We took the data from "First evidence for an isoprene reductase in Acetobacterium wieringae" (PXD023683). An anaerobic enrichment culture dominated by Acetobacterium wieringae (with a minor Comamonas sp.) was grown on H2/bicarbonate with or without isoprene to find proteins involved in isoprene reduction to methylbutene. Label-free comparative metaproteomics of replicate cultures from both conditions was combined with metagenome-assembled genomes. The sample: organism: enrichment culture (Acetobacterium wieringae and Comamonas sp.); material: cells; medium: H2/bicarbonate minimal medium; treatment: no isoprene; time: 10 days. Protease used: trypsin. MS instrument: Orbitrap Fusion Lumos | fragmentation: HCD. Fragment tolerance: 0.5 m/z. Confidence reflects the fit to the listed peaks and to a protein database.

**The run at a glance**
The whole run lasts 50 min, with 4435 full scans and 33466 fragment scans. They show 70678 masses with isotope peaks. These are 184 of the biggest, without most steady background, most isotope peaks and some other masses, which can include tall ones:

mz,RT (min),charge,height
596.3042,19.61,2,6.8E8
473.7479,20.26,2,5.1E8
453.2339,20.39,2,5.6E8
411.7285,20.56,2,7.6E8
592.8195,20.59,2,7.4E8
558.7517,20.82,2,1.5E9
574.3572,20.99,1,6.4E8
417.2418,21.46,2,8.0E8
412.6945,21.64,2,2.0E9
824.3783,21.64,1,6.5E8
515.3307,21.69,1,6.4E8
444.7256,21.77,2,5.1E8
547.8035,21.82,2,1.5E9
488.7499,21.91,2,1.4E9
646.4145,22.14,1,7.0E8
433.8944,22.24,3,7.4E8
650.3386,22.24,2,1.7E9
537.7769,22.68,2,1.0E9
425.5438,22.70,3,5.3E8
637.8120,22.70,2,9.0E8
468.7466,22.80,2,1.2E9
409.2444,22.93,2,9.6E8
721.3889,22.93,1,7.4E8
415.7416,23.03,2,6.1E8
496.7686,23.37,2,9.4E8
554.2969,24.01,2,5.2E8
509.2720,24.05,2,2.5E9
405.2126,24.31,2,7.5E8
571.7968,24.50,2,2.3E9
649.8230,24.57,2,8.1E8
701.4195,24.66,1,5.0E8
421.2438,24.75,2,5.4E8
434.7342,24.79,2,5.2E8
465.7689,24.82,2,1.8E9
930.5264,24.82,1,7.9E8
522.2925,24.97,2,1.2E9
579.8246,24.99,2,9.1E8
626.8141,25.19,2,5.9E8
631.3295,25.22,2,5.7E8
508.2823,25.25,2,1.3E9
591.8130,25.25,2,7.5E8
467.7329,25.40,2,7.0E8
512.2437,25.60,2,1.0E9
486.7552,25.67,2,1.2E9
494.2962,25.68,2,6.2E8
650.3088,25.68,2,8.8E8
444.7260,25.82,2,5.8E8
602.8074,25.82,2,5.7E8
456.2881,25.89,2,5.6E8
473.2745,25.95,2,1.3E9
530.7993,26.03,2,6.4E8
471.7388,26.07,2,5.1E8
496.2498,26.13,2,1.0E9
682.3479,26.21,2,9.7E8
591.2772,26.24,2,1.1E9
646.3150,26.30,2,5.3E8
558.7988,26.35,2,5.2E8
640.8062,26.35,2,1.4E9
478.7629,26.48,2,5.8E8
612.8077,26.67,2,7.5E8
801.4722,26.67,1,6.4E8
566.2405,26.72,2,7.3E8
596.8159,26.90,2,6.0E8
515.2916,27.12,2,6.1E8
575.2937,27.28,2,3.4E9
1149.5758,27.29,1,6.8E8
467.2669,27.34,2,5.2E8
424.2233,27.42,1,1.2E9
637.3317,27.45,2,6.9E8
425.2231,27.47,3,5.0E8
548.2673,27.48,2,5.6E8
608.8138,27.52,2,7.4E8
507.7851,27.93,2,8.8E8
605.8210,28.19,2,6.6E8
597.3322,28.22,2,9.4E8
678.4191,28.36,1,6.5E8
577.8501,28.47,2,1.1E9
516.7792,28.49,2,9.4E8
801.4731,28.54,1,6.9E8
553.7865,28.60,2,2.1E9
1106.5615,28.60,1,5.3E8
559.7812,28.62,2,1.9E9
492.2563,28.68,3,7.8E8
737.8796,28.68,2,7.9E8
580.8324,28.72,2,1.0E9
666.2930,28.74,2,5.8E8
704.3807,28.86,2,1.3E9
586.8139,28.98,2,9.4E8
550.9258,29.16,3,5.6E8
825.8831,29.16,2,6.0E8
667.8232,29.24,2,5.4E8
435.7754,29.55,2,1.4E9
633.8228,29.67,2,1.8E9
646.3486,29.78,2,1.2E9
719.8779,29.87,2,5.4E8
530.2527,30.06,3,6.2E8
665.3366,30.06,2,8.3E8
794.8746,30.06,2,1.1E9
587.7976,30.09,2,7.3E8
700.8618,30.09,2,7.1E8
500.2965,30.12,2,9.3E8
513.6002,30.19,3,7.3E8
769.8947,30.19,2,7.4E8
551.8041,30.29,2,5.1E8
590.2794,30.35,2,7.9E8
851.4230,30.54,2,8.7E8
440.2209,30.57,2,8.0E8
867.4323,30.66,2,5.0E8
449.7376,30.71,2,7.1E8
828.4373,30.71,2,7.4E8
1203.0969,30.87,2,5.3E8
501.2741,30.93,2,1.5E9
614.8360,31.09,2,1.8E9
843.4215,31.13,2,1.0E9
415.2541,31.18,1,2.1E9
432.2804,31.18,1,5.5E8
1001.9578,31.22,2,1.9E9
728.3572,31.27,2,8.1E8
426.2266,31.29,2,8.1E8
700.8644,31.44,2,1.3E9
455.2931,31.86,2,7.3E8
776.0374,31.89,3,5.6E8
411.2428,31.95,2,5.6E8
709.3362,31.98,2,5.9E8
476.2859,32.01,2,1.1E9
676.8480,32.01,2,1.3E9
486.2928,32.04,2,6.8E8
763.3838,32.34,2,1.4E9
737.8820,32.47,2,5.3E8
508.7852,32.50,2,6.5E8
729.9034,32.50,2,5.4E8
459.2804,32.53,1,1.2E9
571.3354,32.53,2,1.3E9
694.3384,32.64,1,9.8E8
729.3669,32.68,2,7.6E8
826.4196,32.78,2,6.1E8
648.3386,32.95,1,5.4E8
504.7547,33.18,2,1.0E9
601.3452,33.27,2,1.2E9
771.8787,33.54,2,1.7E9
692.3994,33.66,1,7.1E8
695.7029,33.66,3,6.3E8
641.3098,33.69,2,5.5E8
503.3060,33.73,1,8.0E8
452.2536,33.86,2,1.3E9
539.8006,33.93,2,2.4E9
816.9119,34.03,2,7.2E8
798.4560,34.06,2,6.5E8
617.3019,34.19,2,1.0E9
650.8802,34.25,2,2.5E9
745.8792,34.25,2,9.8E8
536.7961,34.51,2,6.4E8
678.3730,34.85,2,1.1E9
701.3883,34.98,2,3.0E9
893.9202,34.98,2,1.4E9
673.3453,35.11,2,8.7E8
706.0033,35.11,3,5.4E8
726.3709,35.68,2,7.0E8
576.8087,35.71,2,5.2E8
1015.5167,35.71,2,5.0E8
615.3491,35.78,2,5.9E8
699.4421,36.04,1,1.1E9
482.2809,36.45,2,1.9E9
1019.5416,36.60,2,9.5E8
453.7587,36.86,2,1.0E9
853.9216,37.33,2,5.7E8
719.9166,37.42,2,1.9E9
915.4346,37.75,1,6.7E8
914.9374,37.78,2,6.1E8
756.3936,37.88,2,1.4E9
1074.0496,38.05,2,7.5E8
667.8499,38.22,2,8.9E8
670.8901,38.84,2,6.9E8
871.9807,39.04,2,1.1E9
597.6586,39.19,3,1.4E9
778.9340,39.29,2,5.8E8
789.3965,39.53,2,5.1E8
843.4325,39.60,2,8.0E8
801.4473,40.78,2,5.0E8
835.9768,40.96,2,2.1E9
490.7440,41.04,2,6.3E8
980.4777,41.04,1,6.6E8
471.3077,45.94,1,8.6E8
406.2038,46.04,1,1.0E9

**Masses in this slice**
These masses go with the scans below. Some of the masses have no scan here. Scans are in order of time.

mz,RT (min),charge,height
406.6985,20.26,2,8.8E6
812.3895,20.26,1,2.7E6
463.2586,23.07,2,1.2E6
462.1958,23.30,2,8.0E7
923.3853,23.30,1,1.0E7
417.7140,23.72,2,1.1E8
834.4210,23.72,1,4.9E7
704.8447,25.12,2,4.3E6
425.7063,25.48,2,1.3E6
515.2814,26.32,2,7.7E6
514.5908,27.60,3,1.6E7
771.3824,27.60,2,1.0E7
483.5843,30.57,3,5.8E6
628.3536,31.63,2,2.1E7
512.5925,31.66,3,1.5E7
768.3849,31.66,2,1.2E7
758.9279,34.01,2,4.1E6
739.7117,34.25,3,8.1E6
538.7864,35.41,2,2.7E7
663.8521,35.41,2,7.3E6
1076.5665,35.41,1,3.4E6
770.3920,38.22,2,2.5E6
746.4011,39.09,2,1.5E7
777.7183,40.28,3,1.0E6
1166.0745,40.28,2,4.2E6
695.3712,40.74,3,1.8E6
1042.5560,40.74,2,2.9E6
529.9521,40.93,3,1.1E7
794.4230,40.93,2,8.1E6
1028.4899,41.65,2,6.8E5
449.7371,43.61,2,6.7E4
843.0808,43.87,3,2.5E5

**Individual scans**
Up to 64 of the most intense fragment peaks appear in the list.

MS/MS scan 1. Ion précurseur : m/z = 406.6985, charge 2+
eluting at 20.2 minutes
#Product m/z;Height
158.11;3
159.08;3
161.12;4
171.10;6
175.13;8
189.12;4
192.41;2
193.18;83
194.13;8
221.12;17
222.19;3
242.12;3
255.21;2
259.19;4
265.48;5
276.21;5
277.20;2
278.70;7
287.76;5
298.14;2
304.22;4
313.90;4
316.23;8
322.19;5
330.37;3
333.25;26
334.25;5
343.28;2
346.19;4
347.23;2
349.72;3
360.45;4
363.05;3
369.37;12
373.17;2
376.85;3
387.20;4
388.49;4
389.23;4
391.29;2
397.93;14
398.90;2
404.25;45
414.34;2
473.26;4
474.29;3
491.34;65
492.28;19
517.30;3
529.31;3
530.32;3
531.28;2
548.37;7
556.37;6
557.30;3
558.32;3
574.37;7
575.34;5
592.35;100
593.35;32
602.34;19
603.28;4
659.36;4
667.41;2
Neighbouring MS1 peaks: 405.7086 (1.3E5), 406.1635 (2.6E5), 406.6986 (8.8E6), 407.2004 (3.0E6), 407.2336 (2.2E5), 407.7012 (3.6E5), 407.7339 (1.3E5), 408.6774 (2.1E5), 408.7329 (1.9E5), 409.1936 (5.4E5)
Peak assignments: 175.13 [y1 +R], 276.21 [y2 +T], 333.25 [y3 +G], 404.25 [y4 +A], 491.34 [y5 +S], 592.35 [y6 +T], 221.12 [b2 +GY], 322.19 [b3 +T], 158.11 [y1-NH3], 259.19 [y2-NH3], 316.23 [y3-NH3], 387.20 [y4-NH3], 473.26 [y5-H2O], 574.37 [y6-H2O], 369.37 [y7-H2O²⁺], 304.22 [b3-H2O], 391.29 [b4-H2O], 193.18 [a2], 397.93 [precursor-H2O²⁺], 492.28 [y5 isotope], 593.35 [y6 isotope]
Candidate: GYTSAGTR
Est. probability: 99%
Other contenders: none

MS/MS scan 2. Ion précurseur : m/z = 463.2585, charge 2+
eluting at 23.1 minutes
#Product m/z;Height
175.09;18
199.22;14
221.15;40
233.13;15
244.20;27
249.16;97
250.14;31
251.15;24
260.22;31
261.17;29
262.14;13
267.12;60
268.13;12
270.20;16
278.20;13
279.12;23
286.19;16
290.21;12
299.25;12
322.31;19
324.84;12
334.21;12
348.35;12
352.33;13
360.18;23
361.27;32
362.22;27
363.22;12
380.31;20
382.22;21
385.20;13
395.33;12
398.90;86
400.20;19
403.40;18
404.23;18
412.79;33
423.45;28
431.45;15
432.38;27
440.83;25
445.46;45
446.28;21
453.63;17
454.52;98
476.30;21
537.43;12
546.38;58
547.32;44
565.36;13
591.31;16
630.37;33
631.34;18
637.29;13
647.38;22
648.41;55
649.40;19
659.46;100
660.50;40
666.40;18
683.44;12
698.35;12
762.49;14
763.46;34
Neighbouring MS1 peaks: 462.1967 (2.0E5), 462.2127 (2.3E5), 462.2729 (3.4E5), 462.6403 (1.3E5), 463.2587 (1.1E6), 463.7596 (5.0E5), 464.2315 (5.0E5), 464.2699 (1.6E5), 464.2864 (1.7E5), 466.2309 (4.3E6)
Peak assignments: 260.22 [y2 +IK], 361.27 [y3 +T], 432.38 [y4 +A], 546.38 [y5 +N], 659.46 [y6 +I], 398.90 [y7²⁺ +H], 267.12 [b2 +EH], 380.31 [b3 +I], 565.36 [b5 +NA], 666.40 [b6 +T], 249.16 [b2-H2O], 476.30 [b4-H2O], 454.52 [precursor-H2O²⁺], 660.50 [y6 isotope]
Candidate: EHINATIK
Est. probability: 95%
Other contenders: none

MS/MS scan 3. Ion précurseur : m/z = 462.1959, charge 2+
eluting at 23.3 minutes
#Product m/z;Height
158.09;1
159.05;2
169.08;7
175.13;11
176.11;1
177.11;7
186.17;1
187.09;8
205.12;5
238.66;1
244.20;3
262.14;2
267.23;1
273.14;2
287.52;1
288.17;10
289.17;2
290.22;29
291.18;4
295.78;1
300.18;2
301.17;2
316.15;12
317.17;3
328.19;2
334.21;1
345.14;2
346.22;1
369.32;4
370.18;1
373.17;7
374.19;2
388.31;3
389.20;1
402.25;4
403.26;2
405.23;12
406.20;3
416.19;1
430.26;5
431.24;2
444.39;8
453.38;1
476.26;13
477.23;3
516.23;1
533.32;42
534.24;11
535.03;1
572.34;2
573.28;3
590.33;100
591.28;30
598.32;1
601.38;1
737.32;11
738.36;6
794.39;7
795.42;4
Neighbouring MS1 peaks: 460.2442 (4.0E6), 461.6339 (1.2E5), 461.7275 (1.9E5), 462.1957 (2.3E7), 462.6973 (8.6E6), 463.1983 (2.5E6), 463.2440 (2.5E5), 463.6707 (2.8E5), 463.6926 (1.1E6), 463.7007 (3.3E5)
Peak assignments: 175.13 [y1 +R], 290.22 [y2 +D], 405.23 [y3 +D], 476.26 [y4 +A], 533.32 [y5 +G], 590.33 [y6 +G], 737.32 [y7 +F], 369.32 [y7²⁺], 794.39 [y8 +G], 187.09 [b2 +EG], 573.28 [y6-NH3], 169.08 [b2-H2O], 316.15 [b3-H2O], 373.17 [b4-H2O], 430.26 [b5-H2O], 374.19 [b4-H2O isotope], 406.20 [y3 isotope], 431.24 [b5-H2O isotope], 477.23 [y4 isotope], 534.24 [y5 isotope], 591.28 [y6 isotope], 738.36 [y7 isotope], 795.42 [y8 isotope]
Candidate: EGFGGADDR
Est. probability: 99%
Other contenders: none

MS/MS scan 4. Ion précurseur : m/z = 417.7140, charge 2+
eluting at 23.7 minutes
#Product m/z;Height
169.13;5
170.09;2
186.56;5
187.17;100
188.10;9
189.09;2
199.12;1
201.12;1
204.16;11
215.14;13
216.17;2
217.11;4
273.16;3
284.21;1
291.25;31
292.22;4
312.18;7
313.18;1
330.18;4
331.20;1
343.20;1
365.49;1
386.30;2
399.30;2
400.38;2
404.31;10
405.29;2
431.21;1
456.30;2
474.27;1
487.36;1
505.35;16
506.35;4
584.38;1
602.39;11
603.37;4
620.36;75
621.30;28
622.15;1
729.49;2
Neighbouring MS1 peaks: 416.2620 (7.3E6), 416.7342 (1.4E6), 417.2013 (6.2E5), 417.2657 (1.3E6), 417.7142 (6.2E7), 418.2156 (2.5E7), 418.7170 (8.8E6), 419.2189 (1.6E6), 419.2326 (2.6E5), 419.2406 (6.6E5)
Peak assignments: 204.16 [y2 +GK], 291.25 [y3 +S], 404.31 [y4 +L], 505.35 [y5 +T], 620.36 [y6 +D], 215.14 [b2 +DV], 330.18 [b3 +D], 273.16 [y3-H2O], 602.39 [y6-H2O], 312.18 [b3-H2O], 187.17 [a2], 405.29 [y4 isotope], 506.35 [y5 isotope], 621.30 [y6 isotope]
Candidate: DVDTLSGK
Est. probability: 99%
Other contenders: none

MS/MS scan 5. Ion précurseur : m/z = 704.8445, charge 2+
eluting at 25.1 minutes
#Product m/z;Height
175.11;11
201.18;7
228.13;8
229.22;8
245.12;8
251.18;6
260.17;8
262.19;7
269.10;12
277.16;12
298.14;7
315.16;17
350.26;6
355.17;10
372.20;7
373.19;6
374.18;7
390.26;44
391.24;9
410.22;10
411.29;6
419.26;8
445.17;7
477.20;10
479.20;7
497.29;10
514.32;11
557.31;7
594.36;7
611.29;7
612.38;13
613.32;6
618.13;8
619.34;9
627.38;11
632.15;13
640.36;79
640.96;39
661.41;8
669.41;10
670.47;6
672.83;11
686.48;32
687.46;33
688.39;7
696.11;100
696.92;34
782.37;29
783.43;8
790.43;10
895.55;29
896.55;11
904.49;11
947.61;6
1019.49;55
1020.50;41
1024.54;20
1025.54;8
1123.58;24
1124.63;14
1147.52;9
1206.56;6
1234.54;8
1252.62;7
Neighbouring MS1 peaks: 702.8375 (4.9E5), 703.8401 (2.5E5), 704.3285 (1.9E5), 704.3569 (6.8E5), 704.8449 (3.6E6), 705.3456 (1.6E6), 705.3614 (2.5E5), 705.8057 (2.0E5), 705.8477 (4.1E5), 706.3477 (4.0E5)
Peak assignments: 175.11 [y1 +R], 262.19 [y2 +S], 390.26 [y3 +Q], 619.34 [y5 +ND], 782.37 [y6 +Y], 895.55 [y7 +L], 1024.54 [y8 +E], 1123.58 [y9 +V], 640.36 [y10²⁺ +R], 514.32 [b4], 627.38 [b5 +L], 790.43 [b6 +Y], 904.49 [b7 +N], 1019.49 [b8 +D], 1147.52 [b9 +Q], 1234.54 [b10 +S], 245.12 [y2-NH3], 372.20 [y3-H2O], 269.10 [b2-NH3], 497.29 [b4-NH3], 1206.56 [a10], 696.11 [precursor-H2O²⁺], 391.24 [y3 isotope], 783.43 [y6 isotope], 896.55 [y7 isotope], 1020.50 [b8 isotope], 1025.54 [y8 isotope], 1124.63 [y9 isotope]
Candidate: ERVELYNDQSR
Est. probability: 99%
Other contenders: none

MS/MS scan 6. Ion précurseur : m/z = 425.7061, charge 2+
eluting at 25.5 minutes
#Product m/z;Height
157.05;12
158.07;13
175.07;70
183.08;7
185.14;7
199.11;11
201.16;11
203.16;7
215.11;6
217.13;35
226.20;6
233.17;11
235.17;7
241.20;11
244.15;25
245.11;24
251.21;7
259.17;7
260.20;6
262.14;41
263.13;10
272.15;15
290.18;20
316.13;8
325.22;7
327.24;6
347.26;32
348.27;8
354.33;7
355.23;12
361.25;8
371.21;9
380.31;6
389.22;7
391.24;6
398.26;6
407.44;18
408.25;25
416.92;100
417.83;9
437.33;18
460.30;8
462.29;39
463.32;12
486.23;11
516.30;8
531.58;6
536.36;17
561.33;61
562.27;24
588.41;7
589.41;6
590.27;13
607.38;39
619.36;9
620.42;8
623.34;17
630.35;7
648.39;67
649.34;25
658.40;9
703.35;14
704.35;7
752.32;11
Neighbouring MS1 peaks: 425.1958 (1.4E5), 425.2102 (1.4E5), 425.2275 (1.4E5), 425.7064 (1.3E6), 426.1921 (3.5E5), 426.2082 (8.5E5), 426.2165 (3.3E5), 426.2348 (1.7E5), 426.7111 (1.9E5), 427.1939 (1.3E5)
Peak assignments: 175.07 [y1 +R], 290.18 [y2 +D], 389.22 [y3 +V], 460.30 [y4 +A], 703.35 [y6 +NE], 262.14 [b2 +FN], 391.24 [b3 +E], 462.29 [b4 +A], 561.33 [b5 +V], 157.05 [y1-H2O], 272.15 [y2-H2O], 371.21 [y3-H2O], 244.15 [b2-H2O], 658.40 [b6-H2O], 416.92 [precursor-H2O²⁺], 463.32 [b4 isotope], 562.27 [b5 isotope], 704.35 [y6 isotope]
Candidate: FNEAVDR
Est. probability: 90%
Other contenders: none

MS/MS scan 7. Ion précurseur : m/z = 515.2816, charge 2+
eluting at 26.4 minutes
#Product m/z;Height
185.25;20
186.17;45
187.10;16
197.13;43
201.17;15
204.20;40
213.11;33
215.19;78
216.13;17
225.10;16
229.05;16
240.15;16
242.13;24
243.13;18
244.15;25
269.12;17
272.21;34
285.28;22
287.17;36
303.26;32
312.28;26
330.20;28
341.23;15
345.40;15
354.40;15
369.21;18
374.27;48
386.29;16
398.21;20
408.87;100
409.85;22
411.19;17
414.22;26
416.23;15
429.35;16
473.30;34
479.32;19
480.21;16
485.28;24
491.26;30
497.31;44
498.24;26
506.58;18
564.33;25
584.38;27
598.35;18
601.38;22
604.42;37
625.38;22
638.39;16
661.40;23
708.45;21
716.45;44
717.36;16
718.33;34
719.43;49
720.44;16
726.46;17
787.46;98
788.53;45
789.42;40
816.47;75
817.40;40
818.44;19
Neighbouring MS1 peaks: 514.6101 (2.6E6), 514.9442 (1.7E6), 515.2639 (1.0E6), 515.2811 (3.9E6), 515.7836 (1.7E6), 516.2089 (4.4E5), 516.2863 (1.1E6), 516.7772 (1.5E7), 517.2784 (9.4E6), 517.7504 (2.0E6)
Peak assignments: 204.20 [y2 +GK], 303.26 [y3 +V], 374.27 [y4 +A], 473.30 [y5 +V], 601.38 [y6 +Q], 716.45 [y7 +D], 787.46 [y8 +A], 243.13 [b2 +EI], 429.35 [b4 +AD], 186.17 [y2-H2O], 584.38 [y6-NH3], 225.10 [b2-H2O], 411.19 [b4-H2O], 638.39 [b6-H2O], 215.19 [a2], 506.58 [precursor-H2O²⁺], 717.36 [y7 isotope], 788.53 [y8 isotope]
Candidate: EIADQVAVGK
Est. probability: 99%
Other contenders: none

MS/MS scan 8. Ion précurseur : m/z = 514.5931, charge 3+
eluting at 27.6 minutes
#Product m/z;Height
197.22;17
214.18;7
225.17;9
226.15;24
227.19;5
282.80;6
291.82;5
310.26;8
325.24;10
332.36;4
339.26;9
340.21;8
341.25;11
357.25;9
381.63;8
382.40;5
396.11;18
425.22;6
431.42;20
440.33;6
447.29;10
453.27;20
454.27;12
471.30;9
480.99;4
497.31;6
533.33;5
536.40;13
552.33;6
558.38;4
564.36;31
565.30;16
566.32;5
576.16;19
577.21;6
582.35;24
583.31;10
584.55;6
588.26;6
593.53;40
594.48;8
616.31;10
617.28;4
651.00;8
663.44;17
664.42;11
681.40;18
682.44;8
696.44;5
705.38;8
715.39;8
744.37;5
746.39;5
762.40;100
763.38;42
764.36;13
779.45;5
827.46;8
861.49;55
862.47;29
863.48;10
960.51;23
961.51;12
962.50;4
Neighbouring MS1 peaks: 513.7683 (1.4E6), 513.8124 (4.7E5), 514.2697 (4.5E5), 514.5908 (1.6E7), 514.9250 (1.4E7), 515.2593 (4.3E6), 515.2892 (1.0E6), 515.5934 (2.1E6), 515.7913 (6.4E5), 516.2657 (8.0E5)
Peak assignments: 310.26 [y2 +YK], 447.29 [y3 +H], 705.38 [y5 +EE], 762.40 [y6 +G], 861.49 [y7 +V], 431.42 [y7²⁺], 960.51 [y8 +V], 480.99 [y8²⁺], 593.53 [y10²⁺ +PQ], 396.11 [y10³⁺], 651.00 [y11²⁺ +D], 357.25 [b3 +QLD], 582.35 [b5 +PQ], 681.40 [b6 +V], 341.25 [b6²⁺], 558.38 [y4-H2O], 744.37 [y6-H2O], 225.17 [b2-NH3], 339.26 [b3-H2O], 564.36 [b5-H2O], 332.36 [b6-H2O²⁺], 214.18 [a2], 583.31 [b5 isotope], 682.44 [b6 isotope], 763.38 [y6 isotope], 862.47 [y7 isotope], 961.51 [y8 isotope]
Candidate: QLDPQVVGEEHYK
Est. probability: 99%
Other contenders: none

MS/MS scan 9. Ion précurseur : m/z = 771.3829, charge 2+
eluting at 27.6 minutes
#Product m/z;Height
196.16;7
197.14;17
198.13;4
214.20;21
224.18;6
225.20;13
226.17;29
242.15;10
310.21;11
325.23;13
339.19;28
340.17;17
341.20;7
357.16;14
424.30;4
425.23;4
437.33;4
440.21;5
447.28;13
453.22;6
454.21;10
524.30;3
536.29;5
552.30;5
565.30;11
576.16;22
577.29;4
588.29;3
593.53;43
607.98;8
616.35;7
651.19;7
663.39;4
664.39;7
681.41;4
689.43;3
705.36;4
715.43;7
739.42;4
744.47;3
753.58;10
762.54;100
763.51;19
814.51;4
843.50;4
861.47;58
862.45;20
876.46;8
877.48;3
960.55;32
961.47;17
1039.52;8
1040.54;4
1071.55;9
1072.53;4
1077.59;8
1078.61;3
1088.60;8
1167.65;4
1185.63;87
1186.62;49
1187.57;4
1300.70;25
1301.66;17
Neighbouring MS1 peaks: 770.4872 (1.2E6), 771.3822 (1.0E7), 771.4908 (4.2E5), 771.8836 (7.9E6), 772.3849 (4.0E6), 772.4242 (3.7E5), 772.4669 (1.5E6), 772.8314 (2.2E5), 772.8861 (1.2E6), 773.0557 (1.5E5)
Same neutral mass as scan 8, at another charge and at about the same time. Recurring here: that scan's b3, b6, y2, y3, y5, y7, y8 and y10²⁺.
Peak assignments: 310.21 [y2 +YK], 447.28 [y3 +H], 576.16 [y4 +E], 705.36 [y5 +E], 861.47 [y7 +VG], 960.55 [y8 +V], 1088.60 [y9 +Q], 1185.63 [y10 +P], 593.53 [y10²⁺], 1300.70 [y11 +D], 242.15 [b2 +QL], 357.16 [b3 +D], 454.21 [b4 +P], 681.41 [b6 +QV], 744.47 [y6-H2O], 843.50 [y7-H2O], 1071.55 [y9-NH3], 1167.65 [y10-H2O], 224.18 [b2-H2O], 225.20 [b2-NH3], 339.19 [b3-H2O], 437.33 [b4-NH3], 565.30 [b5-NH3], 663.39 [b6-H2O], 664.39 [b6-NH3], 1077.59 [b10-H2O], 214.20 [a2], 762.54 [precursor-H2O²⁺], 577.29 [y4 isotope], 862.45 [y7 isotope], 961.47 [y8 isotope], 1072.53 [y9-NH3 isotope], 1186.62 [y10 isotope], 1301.66 [y11 isotope]
Candidate: QLDPQVVGEEHYK
Est. probability: 99%
Other contenders: none

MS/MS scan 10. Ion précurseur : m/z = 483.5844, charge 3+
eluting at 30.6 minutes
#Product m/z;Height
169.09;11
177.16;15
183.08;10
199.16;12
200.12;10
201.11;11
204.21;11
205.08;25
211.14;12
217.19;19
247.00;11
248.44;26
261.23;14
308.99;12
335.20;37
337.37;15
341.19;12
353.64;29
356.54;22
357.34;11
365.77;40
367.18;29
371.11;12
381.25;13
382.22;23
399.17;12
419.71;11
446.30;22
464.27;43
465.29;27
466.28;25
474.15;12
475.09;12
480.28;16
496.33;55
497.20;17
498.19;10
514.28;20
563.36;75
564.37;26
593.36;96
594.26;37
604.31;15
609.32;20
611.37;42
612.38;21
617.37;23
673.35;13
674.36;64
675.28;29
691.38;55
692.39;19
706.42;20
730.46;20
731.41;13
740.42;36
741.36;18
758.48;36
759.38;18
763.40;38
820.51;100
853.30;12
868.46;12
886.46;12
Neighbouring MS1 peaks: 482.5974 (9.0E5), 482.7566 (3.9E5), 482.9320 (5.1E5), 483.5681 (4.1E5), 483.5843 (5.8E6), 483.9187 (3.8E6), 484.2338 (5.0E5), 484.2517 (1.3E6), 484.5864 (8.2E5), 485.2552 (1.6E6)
Peak assignments: 335.20 [y3 +STK], 464.27 [y4 +E], 563.36 [y5 +V], 691.38 [y6 +Q], 419.71 [y7²⁺ +F], 514.28 [b4], 611.37 [b5 +P], 758.48 [b6 +F], 886.46 [b7 +Q], 446.30 [y4-H2O], 381.25 [b3-H2O], 382.22 [b3-NH3], 496.33 [b4-H2O], 593.36 [b5-H2O], 740.42 [b6-H2O], 868.46 [b7-H2O], 497.20 [b4-H2O isotope], 564.37 [y5 isotope], 594.26 [b5-H2O isotope], 612.38 [b5 isotope], 692.39 [y6 isotope], 741.36 [b6-H2O isotope], 759.38 [b6 isotope]
Candidate: EIRDPFQVESTK
Est. probability: 99%
Other contenders: none

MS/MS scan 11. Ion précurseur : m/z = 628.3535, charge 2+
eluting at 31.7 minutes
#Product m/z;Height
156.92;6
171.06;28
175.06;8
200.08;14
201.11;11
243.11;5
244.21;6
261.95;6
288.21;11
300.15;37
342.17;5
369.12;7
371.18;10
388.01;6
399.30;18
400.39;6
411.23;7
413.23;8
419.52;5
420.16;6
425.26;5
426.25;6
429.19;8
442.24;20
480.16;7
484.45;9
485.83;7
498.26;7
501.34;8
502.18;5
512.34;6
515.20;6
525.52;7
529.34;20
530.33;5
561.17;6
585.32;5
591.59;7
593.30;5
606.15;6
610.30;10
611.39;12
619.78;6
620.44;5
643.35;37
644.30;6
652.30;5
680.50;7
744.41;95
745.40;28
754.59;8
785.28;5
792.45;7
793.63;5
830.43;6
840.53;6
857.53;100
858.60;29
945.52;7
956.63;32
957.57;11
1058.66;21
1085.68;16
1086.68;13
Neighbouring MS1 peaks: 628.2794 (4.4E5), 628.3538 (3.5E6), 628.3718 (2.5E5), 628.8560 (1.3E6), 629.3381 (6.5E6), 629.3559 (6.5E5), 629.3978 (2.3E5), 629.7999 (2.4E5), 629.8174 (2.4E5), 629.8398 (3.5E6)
Peak assignments: 175.06 [y1 +R], 442.24 [y4 +PAV], 529.34 [y5 +S], 643.35 [y6 +N], 744.41 [y7 +T], 857.53 [y8 +L], 429.19 [y8²⁺], 956.63 [y9 +V], 1085.68 [y10 +E], 171.06 [b2 +GI], 300.15 [b3 +E], 399.30 [b4 +V], 425.26 [y4-NH3], 840.53 [y8-NH3], 371.18 [a4], 484.45 [a5], 585.32 [a6], 400.39 [b4 isotope], 530.33 [y5 isotope], 644.30 [y6 isotope], 745.40 [y7 isotope], 858.60 [y8 isotope], 957.57 [y9 isotope], 1086.68 [y10 isotope]
Candidate: GIEVLTNSPAVR
Est. probability: 99%
Other contenders: none

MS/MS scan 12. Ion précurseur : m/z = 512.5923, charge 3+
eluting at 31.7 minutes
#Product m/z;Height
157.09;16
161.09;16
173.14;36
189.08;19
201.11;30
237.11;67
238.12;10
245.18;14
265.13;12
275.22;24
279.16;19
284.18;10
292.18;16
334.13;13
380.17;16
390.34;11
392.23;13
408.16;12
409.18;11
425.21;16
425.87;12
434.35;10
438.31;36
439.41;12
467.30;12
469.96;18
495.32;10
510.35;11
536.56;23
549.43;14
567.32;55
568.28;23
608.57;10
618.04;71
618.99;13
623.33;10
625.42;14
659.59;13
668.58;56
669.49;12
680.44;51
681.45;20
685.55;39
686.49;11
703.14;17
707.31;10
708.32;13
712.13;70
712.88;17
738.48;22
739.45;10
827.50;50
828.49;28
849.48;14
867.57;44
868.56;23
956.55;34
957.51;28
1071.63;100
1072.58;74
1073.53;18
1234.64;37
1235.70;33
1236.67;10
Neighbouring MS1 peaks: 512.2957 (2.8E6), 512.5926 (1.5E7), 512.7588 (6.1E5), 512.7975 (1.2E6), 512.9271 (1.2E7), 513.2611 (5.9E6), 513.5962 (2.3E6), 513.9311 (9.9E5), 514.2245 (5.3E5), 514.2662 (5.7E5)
Peak assignments: 275.22 [y2 +KK], 438.31 [y3 +Y], 567.32 [y4 +E], 680.44 [y5 +I], 827.50 [y6 +F], 956.55 [y7 +E], 1071.63 [y8 +D], 536.56 [y8²⁺], 1234.64 [y9 +Y], 618.04 [y9²⁺], 668.58 [y10²⁺ +T], 712.13 [y11²⁺ +S], 201.11 [b2 +LS], 469.96 [y7-H2O²⁺], 173.14 [a2], 284.18 [b3-H2O or y4²⁺], 439.41 [y3 isotope], 568.28 [y4 isotope], 681.45 [y5 isotope], 828.49 [y6 isotope], 1072.58 [y8 isotope], 1235.70 [y9 isotope]
Candidate: LSTYDEFIEYKK
Est. probability: 99%
Other contenders: none

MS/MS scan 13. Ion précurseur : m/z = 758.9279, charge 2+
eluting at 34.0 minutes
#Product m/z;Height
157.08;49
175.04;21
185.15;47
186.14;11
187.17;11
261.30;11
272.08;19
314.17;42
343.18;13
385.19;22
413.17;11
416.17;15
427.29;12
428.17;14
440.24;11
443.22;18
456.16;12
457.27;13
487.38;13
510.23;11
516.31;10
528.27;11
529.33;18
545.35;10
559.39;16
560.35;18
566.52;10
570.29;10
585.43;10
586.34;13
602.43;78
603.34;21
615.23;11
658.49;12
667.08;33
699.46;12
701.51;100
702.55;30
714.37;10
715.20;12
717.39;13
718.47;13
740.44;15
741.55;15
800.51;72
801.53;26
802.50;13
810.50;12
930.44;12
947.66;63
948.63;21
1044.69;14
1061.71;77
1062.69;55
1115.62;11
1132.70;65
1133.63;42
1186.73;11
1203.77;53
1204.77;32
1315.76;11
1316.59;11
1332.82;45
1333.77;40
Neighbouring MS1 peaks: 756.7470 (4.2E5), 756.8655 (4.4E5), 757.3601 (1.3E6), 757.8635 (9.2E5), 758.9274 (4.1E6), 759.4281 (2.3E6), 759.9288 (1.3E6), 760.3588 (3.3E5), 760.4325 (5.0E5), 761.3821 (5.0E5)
Peak assignments: 175.04 [y1 +R], 545.35 [y4 +EIK], 602.43 [y5 +G], 701.51 [y6 +V], 800.51 [y7 +V], 947.66 [y8 +F], 1061.71 [y9 +N], 1132.70 [y10 +A], 1203.77 [y11 +A], 1332.82 [y12 +E], 667.08 [y12²⁺], 185.15 [b2 +AI], 314.17 [b3 +E], 385.19 [b4 +A], 456.16 [b5 +A], 570.29 [b6 +N], 717.39 [b7 +F], 585.43 [y5-NH3], 1315.76 [y12-NH3], 699.46 [b7-H2O], 157.08 [a2 or y1-H2O], 1186.73 [y11-NH3 or a12], 603.34 [y5 isotope], 702.55 [y6 isotope], 801.53 [y7 isotope], 948.63 [y8 isotope], 1062.69 [y9 isotope], 1133.63 [y10 isotope], 1204.77 [y11 isotope], 1316.59 [y12-NH3 isotope], 1333.77 [y12 isotope]
Candidate: AIEAANFVVGEIKR
Est. probability: 99%
Other contenders: none

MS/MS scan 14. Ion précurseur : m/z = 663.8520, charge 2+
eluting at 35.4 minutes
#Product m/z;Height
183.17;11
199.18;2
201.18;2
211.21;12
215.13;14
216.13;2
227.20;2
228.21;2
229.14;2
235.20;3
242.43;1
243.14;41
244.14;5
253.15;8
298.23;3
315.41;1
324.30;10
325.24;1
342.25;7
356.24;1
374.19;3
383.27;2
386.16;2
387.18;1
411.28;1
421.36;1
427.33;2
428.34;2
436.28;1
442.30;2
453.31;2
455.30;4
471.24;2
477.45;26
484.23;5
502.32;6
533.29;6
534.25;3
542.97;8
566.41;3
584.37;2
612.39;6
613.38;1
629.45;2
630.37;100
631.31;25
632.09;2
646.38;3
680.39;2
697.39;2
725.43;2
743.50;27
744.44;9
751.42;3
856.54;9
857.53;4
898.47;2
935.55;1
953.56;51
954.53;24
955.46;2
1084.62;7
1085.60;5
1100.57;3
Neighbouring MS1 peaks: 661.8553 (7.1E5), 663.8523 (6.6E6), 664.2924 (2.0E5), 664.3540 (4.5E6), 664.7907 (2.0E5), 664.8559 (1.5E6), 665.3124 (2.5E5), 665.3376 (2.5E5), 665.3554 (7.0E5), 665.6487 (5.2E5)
Peak assignments: 436.28 [y4], 533.29 [y5 +P], 630.37 [y6 +P], 743.50 [y7 +L], 856.54 [y8 +I], 953.56 [y9 +P], 477.45 [y9²⁺], 1084.62 [y10 +M], 542.97 [y10²⁺], 243.14 [b2 +LE], 374.19 [b3 +M], 471.24 [b4 +P], 584.37 [b5 +I], 697.39 [b6 +L], 612.39 [y6-H2O], 453.31 [b4-H2O], 566.41 [b5-H2O], 215.13 [a2], 631.31 [y6 isotope], 744.44 [y7 isotope], 857.53 [y8 isotope], 954.53 [y9 isotope], 1085.60 [y10 isotope]
Candidate: LEMPILPPSSDK
Est. probability: 99%
Other contenders: none

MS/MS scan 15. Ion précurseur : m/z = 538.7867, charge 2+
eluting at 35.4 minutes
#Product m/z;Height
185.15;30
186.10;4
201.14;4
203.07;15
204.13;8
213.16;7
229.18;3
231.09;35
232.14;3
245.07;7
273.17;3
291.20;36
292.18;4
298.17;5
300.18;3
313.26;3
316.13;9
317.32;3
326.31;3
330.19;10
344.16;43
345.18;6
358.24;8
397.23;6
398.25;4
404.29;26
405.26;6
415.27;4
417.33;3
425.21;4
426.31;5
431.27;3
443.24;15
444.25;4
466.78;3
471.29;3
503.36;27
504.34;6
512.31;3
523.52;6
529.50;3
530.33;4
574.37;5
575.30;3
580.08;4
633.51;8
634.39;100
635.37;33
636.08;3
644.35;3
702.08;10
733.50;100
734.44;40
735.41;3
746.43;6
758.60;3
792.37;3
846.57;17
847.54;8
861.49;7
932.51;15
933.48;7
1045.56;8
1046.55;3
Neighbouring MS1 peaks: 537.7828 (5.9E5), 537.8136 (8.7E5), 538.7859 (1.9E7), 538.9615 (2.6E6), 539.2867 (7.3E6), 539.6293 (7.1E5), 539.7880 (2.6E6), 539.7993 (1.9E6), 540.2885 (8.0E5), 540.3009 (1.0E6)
Peak assignments: 204.13 [y2 +GK], 291.20 [y3 +S], 404.29 [y4 +I], 503.36 [y5 +V], 634.39 [y6 +M], 733.50 [y7 +V], 846.57 [y8 +I], 231.09 [b2 +DD], 344.16 [b3 +I], 443.24 [b4 +V], 574.37 [b5 +M], 273.17 [y3-H2O], 213.16 [b2-H2O], 326.31 [b3-H2O], 425.21 [b4-H2O], 203.07 [a2], 316.13 [a3], 415.27 [a4], 405.26 [y4 isotope], 444.25 [b4 isotope], 504.34 [y5 isotope], 635.37 [y6 isotope], 734.44 [y7 isotope], 847.54 [y8 isotope]
Candidate: DDIVMVISGK
Est. probability: 99%
Other contenders: none

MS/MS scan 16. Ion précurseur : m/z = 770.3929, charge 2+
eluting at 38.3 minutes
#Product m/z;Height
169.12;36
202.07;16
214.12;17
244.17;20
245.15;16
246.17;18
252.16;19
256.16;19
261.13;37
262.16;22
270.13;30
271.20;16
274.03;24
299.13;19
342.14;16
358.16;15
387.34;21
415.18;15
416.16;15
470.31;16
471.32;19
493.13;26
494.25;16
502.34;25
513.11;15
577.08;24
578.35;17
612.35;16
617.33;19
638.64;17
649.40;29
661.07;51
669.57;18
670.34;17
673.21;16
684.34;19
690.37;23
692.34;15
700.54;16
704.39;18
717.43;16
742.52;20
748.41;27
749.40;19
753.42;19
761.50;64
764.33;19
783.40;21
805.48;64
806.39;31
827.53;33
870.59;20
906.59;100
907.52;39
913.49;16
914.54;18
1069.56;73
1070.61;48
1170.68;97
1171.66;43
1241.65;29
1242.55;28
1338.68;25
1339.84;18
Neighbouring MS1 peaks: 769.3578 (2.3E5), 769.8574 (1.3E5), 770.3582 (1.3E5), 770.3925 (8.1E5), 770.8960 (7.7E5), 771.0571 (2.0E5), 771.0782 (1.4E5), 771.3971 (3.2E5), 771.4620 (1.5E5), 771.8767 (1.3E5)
Peak assignments: 387.34 [y3 +LVR], 502.34 [y4 +D], 649.40 [y5 +F], 748.41 [y6 +V], 805.48 [y7 +G], 906.59 [y8 +T], 1069.56 [y9 +Y], 1170.68 [y10 +T], 1241.65 [y11 +A], 1338.68 [y12 +P], 202.07 [b2 +SN], 299.13 [b3 +P], 471.32 [b5 +AT], 256.16 [y2-H2O], 617.33 [b6-NH3], 717.43 [b7-H2O], 342.14 [a4], 764.33 [a8], 761.50 [precursor-H2O²⁺], 806.39 [y7 isotope], 907.52 [y8 isotope], 1070.61 [y9 isotope], 1171.66 [y10 isotope], 1242.55 [y11 isotope], 1339.84 [y12 isotope]
Candidate: SNPATYTGVFDLVR
Est. probability: 99%
Other contenders: none

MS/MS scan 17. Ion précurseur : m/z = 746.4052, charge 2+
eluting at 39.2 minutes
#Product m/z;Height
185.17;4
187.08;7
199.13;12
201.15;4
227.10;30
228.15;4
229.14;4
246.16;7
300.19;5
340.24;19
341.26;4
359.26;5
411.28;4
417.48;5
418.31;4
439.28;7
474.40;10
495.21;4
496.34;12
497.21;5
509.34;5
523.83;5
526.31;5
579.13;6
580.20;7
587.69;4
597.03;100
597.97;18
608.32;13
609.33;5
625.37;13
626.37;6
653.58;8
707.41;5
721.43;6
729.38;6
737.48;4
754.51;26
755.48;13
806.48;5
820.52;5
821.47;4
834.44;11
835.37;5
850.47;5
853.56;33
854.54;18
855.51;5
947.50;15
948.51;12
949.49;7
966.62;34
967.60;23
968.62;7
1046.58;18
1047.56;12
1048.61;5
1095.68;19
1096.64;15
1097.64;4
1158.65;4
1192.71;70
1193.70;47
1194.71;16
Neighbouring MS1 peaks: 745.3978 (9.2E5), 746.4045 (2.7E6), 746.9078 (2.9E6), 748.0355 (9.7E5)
Peak assignments: 246.16 [y2 +VK], 359.26 [y3 +L], 496.34 [y4 +H], 625.37 [y5 +E], 754.51 [y6 +E], 853.56 [y7 +V], 966.62 [y8 +L], 1095.68 [y9 +E], 1192.71 [y10 +P], 597.03 [y10²⁺], 653.58 [y11²⁺ +I], 187.08 [b2 +AD], 300.19 [b3 +I], 526.31 [b5 +PE], 229.14 [y2-NH3], 608.32 [y5-NH3], 497.21 [y4 isotope], 609.33 [y5-NH3 isotope], 626.37 [y5 isotope], 755.48 [y6 isotope], 854.54 [y7 isotope], 967.60 [y8 isotope], 1096.64 [y9 isotope], 1193.70 [y10 isotope]
Candidate: ADIPELVEEHLVK
Est. probability: 99%
Other contenders: none

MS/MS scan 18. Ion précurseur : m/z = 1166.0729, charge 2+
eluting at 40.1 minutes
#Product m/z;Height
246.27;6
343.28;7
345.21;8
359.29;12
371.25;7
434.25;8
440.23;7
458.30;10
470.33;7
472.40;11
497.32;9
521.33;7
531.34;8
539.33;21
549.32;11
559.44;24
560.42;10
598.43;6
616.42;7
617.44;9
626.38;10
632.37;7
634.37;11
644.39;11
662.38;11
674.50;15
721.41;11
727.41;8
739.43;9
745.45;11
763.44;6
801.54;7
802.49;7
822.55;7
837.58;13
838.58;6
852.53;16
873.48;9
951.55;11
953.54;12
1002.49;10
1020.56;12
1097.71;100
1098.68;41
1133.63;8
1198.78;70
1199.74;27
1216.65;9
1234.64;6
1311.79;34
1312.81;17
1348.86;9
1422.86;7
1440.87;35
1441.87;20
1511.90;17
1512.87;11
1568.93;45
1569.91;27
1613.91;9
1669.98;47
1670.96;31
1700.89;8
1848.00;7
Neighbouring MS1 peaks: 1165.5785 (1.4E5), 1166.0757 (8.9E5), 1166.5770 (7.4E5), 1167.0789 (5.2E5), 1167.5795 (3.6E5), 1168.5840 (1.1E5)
Peak assignments: 246.27 [y2 +VK], 359.29 [y3 +L], 472.40 [y4 +L], 559.44 [y5 +S], 674.50 [y6 +D], 837.58 [y7 +Y], 1097.71 [y9 +PY], 1198.78 [y10 +T], 1311.79 [y11 +I], 1440.87 [y12 +E], 1511.90 [y13 +A], 1568.93 [y14 +G], 1669.98 [y15 +T], 343.28 [b4], 458.30 [b5 +N(+0.98)], 662.38 [b7 +GF], 763.44 [b8 +T], 1020.56 [b11 +GAE], 1133.63 [b12 +I], 1234.64 [b13 +T], 1422.86 [y12-H2O], 440.23 [b5-H2O], 497.32 [b6-H2O], 644.39 [b7-H2O], 745.45 [b8-H2O], 873.48 [b10-H2O], 1002.49 [b11-H2O], 1216.65 [b13-H2O], 634.37 [a7], 560.42 [y5 isotope], 838.58 [y7 isotope], 1098.68 [y9 isotope], 1199.74 [y10 isotope], 1312.81 [y11 isotope], 1441.87 [y12 isotope], 1512.87 [y13 isotope], 1569.91 [y14 isotope], 1670.96 [y15 isotope]
Candidate: LDGGN(+0.98)GFTGAEITPYYDSLLVK
Est. probability: 98%
Other contenders: none

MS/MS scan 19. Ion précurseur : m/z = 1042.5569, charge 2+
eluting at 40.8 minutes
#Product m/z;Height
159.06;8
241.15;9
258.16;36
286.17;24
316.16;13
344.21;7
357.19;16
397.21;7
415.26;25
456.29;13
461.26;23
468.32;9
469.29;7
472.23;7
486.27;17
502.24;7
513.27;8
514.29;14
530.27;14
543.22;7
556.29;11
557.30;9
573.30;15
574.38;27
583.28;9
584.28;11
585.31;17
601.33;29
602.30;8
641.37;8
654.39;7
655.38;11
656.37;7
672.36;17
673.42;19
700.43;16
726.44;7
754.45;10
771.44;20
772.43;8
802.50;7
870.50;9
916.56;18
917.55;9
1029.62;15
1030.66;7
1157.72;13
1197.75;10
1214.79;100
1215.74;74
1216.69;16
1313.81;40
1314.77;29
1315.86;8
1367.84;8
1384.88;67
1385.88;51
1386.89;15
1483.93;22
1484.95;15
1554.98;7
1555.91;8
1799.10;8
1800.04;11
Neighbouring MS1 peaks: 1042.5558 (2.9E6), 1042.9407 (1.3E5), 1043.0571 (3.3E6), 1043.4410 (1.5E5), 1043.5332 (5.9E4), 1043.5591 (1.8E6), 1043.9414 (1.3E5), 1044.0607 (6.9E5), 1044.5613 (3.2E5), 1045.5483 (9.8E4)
Peak assignments: 461.26 [y4], 574.38 [y5 +I], 673.42 [y6 +V], 802.50 [y7 +E], 916.56 [y8 +N], 1029.62 [y9 +L], 1157.72 [y10 +Q], 1214.79 [y11 +G], 1313.81 [y12 +V], 1384.88 [y13 +A], 1483.93 [y14 +V], 1554.98 [y15 +A], 1799.10 [y17 +ED], 286.17 [b2 +WV], 415.26 [b3 +E], 530.27 [b4 +D], 601.33 [b5 +A], 700.43 [b6 +V], 771.44 [b7 +A], 870.50 [b8 +V], 655.38 [y6-H2O], 1197.75 [y11-NH3], 1367.84 [y13-NH3], 397.21 [b3-H2O], 513.27 [b4-NH3], 583.28 [b5-H2O], 584.28 [b5-NH3], 754.45 [b7-NH3], 258.16 [a2], 502.24 [a4], 573.30 [a5], 672.36 [a6], 602.30 [b5 isotope], 772.43 [b7 isotope], 917.55 [y8 isotope], 1030.66 [y9 isotope], 1215.74 [y11 isotope], 1314.77 [y12 isotope], 1385.88 [y13 isotope], 1484.95 [y14 isotope], 1555.91 [y15 isotope], 1800.04 [y17 isotope]
Candidate: WVEDAVAVGQLNEVINTVK
Est. probability: 99%
Other contenders: none

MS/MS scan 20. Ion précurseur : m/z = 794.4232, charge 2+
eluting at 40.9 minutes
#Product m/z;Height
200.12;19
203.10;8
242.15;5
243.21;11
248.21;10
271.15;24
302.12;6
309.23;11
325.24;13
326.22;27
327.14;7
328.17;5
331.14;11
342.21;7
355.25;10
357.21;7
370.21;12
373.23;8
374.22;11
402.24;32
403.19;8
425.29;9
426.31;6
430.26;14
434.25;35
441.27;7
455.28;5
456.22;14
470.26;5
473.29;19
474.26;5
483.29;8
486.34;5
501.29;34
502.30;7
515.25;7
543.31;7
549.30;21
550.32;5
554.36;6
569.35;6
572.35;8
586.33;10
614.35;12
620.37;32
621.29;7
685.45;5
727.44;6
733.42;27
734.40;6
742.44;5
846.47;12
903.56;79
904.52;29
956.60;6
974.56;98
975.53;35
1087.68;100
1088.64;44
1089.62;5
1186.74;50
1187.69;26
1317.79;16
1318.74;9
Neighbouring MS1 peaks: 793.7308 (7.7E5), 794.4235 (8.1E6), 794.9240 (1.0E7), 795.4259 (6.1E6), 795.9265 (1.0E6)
Peak assignments: 248.21 [y2 +TK], 434.25 [y4 +GE], 549.30 [y5 +D], 620.37 [y6 +A], 733.42 [y7 +I], 846.47 [y8 +L], 903.56 [y9 +G], 974.56 [y10 +A], 1087.68 [y11 +I], 1186.74 [y12 +V], 1317.79 [y13 +M], 200.12 [b3 +AGA], 271.15 [b4 +A], 402.24 [b5 +M], 501.29 [b6 +V], 614.35 [b7 +I], 685.45 [b8 +A], 742.44 [b9 +G], 956.60 [y10-H2O], 483.29 [b6-H2O], 243.21 [a4], 374.22 [a5], 473.29 [a6], 586.33 [a7], 403.19 [b5 isotope], 502.30 [b6 isotope], 550.32 [y5 isotope], 621.29 [y6 isotope], 734.40 [y7 isotope], 904.52 [y9 isotope], 975.53 [y10 isotope], 1088.64 [y11 isotope], 1187.69 [y12 isotope], 1318.74 [y13 isotope]
Candidate: AGAAMVIAGLIADGETK
Est. probability: 99%
Other contenders: none

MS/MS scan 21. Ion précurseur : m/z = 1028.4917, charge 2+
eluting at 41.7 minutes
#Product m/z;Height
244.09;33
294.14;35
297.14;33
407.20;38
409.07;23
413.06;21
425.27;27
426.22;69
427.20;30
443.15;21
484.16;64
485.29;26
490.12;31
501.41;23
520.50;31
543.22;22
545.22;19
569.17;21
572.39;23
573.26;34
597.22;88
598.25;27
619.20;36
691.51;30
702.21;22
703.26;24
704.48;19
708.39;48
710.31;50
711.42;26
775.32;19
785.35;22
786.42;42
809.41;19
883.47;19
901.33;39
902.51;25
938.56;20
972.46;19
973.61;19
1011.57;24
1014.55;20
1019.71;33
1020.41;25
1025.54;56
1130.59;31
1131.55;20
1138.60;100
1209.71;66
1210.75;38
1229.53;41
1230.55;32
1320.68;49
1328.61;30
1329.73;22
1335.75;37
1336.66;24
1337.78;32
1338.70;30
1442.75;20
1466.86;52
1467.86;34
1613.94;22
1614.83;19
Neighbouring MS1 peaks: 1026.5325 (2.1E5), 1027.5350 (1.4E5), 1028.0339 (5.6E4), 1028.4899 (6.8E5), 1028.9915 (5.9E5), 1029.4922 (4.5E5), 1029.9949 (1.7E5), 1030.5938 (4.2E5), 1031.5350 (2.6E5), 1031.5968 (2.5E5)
Peak assignments: 294.14 [y2 +FK], 407.20 [y3 +I], 520.50 [y4 +I], 708.39 [y6 +GM], 938.56 [y8 +DD], 1025.54 [y9 +S], 1138.60 [y10 +L], 1209.71 [y11 +A], 1337.78 [y12 +Q], 1466.86 [y13 +E], 1613.94 [y14 +F], 443.15 [b4], 297.14 [b3-NH3], 425.27 [b4-H2O], 426.22 [b4-NH3], 572.39 [b5-H2O], 573.26 [b5-NH3], 702.21 [b6-NH3], 901.33 [b8-NH3], 1014.55 [b9-NH3], 691.51 [y6-NH3 or a6], 1019.71 [precursor-H2O²⁺], 902.51 [b8-NH3 isotope], 1210.75 [y11 isotope], 1338.70 [y12 isotope], 1467.86 [y13 isotope], 1614.83 [y14 isotope]
Candidate: QANEFEQALSDDGMIIFK
Est. probability: 99%
Other contenders: none

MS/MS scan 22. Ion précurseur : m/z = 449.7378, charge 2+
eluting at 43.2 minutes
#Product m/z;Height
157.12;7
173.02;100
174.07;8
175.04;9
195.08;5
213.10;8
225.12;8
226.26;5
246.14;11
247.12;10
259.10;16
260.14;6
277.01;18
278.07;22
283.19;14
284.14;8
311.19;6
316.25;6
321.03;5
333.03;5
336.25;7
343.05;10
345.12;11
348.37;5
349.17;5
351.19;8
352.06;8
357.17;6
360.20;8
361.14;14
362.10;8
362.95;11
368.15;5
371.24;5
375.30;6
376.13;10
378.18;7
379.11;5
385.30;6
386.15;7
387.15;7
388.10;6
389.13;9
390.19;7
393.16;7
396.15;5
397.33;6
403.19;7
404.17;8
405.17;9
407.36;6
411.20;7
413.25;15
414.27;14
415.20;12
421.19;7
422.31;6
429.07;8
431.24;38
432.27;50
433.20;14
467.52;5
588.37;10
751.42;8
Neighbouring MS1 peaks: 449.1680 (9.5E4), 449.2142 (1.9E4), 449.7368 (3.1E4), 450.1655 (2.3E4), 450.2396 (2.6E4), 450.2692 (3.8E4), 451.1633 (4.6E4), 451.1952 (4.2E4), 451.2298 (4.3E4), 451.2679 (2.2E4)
Peak assignments: no ion series assigned
Candidate: unknown

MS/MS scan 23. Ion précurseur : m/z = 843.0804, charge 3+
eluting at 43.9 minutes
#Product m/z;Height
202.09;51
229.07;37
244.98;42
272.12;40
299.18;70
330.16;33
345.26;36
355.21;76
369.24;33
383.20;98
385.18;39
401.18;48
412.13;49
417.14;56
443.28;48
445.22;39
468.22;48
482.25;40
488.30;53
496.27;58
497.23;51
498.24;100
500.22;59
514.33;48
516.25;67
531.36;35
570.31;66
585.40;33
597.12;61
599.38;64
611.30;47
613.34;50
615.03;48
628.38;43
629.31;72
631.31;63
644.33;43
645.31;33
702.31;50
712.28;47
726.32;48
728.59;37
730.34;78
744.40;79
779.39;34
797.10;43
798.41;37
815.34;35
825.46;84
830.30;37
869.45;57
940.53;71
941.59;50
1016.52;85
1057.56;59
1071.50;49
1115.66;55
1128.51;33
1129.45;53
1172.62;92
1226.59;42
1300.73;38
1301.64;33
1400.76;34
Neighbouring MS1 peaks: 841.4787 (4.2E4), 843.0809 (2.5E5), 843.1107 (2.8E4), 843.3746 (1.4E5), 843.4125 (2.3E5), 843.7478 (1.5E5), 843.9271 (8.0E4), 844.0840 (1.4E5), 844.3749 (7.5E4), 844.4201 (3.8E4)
Peak assignments: 355.21 [y3 +AHK], 570.31 [y5 +QS], 798.41 [y7 +ID], 869.45 [y8 +A], 940.53 [y9 +A], 1071.50 [y10 +M], 1172.62 [y11 +T], 1300.73 [y12 +Q], 299.18 [b3 +AVQ], 599.38 [b7], 712.28 [b8 +I], 1128.51 [b12], 830.30 [y15²⁺ or b17²⁺], 941.59 [y9 isotope], 1301.64 [y12 isotope]
Candidate: AVQAGGDIVGEMVQTMAAIDQSAHK
Est. probability: 99%
Other contenders: none

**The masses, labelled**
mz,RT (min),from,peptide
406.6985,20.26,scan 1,GYTSAGTR
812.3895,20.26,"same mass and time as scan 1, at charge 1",GYTSAGTR
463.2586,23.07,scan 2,EHINATIK
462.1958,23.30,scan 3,EGFGGADDR
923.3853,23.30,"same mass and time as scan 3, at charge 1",EGFGGADDR
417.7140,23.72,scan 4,DVDTLSGK
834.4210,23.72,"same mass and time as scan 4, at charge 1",DVDTLSGK
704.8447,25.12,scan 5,ERVELYNDQSR
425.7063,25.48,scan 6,FNEAVDR
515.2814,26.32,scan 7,EIADQVAVGK
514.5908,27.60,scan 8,QLDPQVVGEEHYK
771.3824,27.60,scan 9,QLDPQVVGEEHYK
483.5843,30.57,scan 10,EIRDPFQVESTK
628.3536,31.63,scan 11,GIEVLTNSPAVR
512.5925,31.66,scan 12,LSTYDEFIEYKK
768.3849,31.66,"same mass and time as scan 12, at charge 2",LSTYDEFIEYKK
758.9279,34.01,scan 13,AIEAANFVVGEIKR
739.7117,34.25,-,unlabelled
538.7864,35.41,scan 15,DDIVMVISGK
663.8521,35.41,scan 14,LEMPILPPSSDK
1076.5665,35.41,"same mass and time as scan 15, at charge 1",DDIVMVISGK
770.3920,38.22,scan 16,SNPATYTGVFDLVR
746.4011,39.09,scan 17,ADIPELVEEHLVK
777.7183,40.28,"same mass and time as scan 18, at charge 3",LDGGN(+0.98)GFTGAEITPYYDSLLVK
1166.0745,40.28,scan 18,LDGGN(+0.98)GFTGAEITPYYDSLLVK
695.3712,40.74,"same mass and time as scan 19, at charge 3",WVEDAVAVGQLNEVINTVK
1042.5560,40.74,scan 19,WVEDAVAVGQLNEVINTVK
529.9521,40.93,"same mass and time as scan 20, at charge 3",AGAAMVIAGLIADGETK
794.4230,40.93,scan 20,AGAAMVIAGLIADGETK
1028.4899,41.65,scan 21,QANEFEQALSDDGMIIFK
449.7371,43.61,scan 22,unlabelled
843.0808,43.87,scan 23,AVQAGGDIVGEMVQTMAAIDQSAHK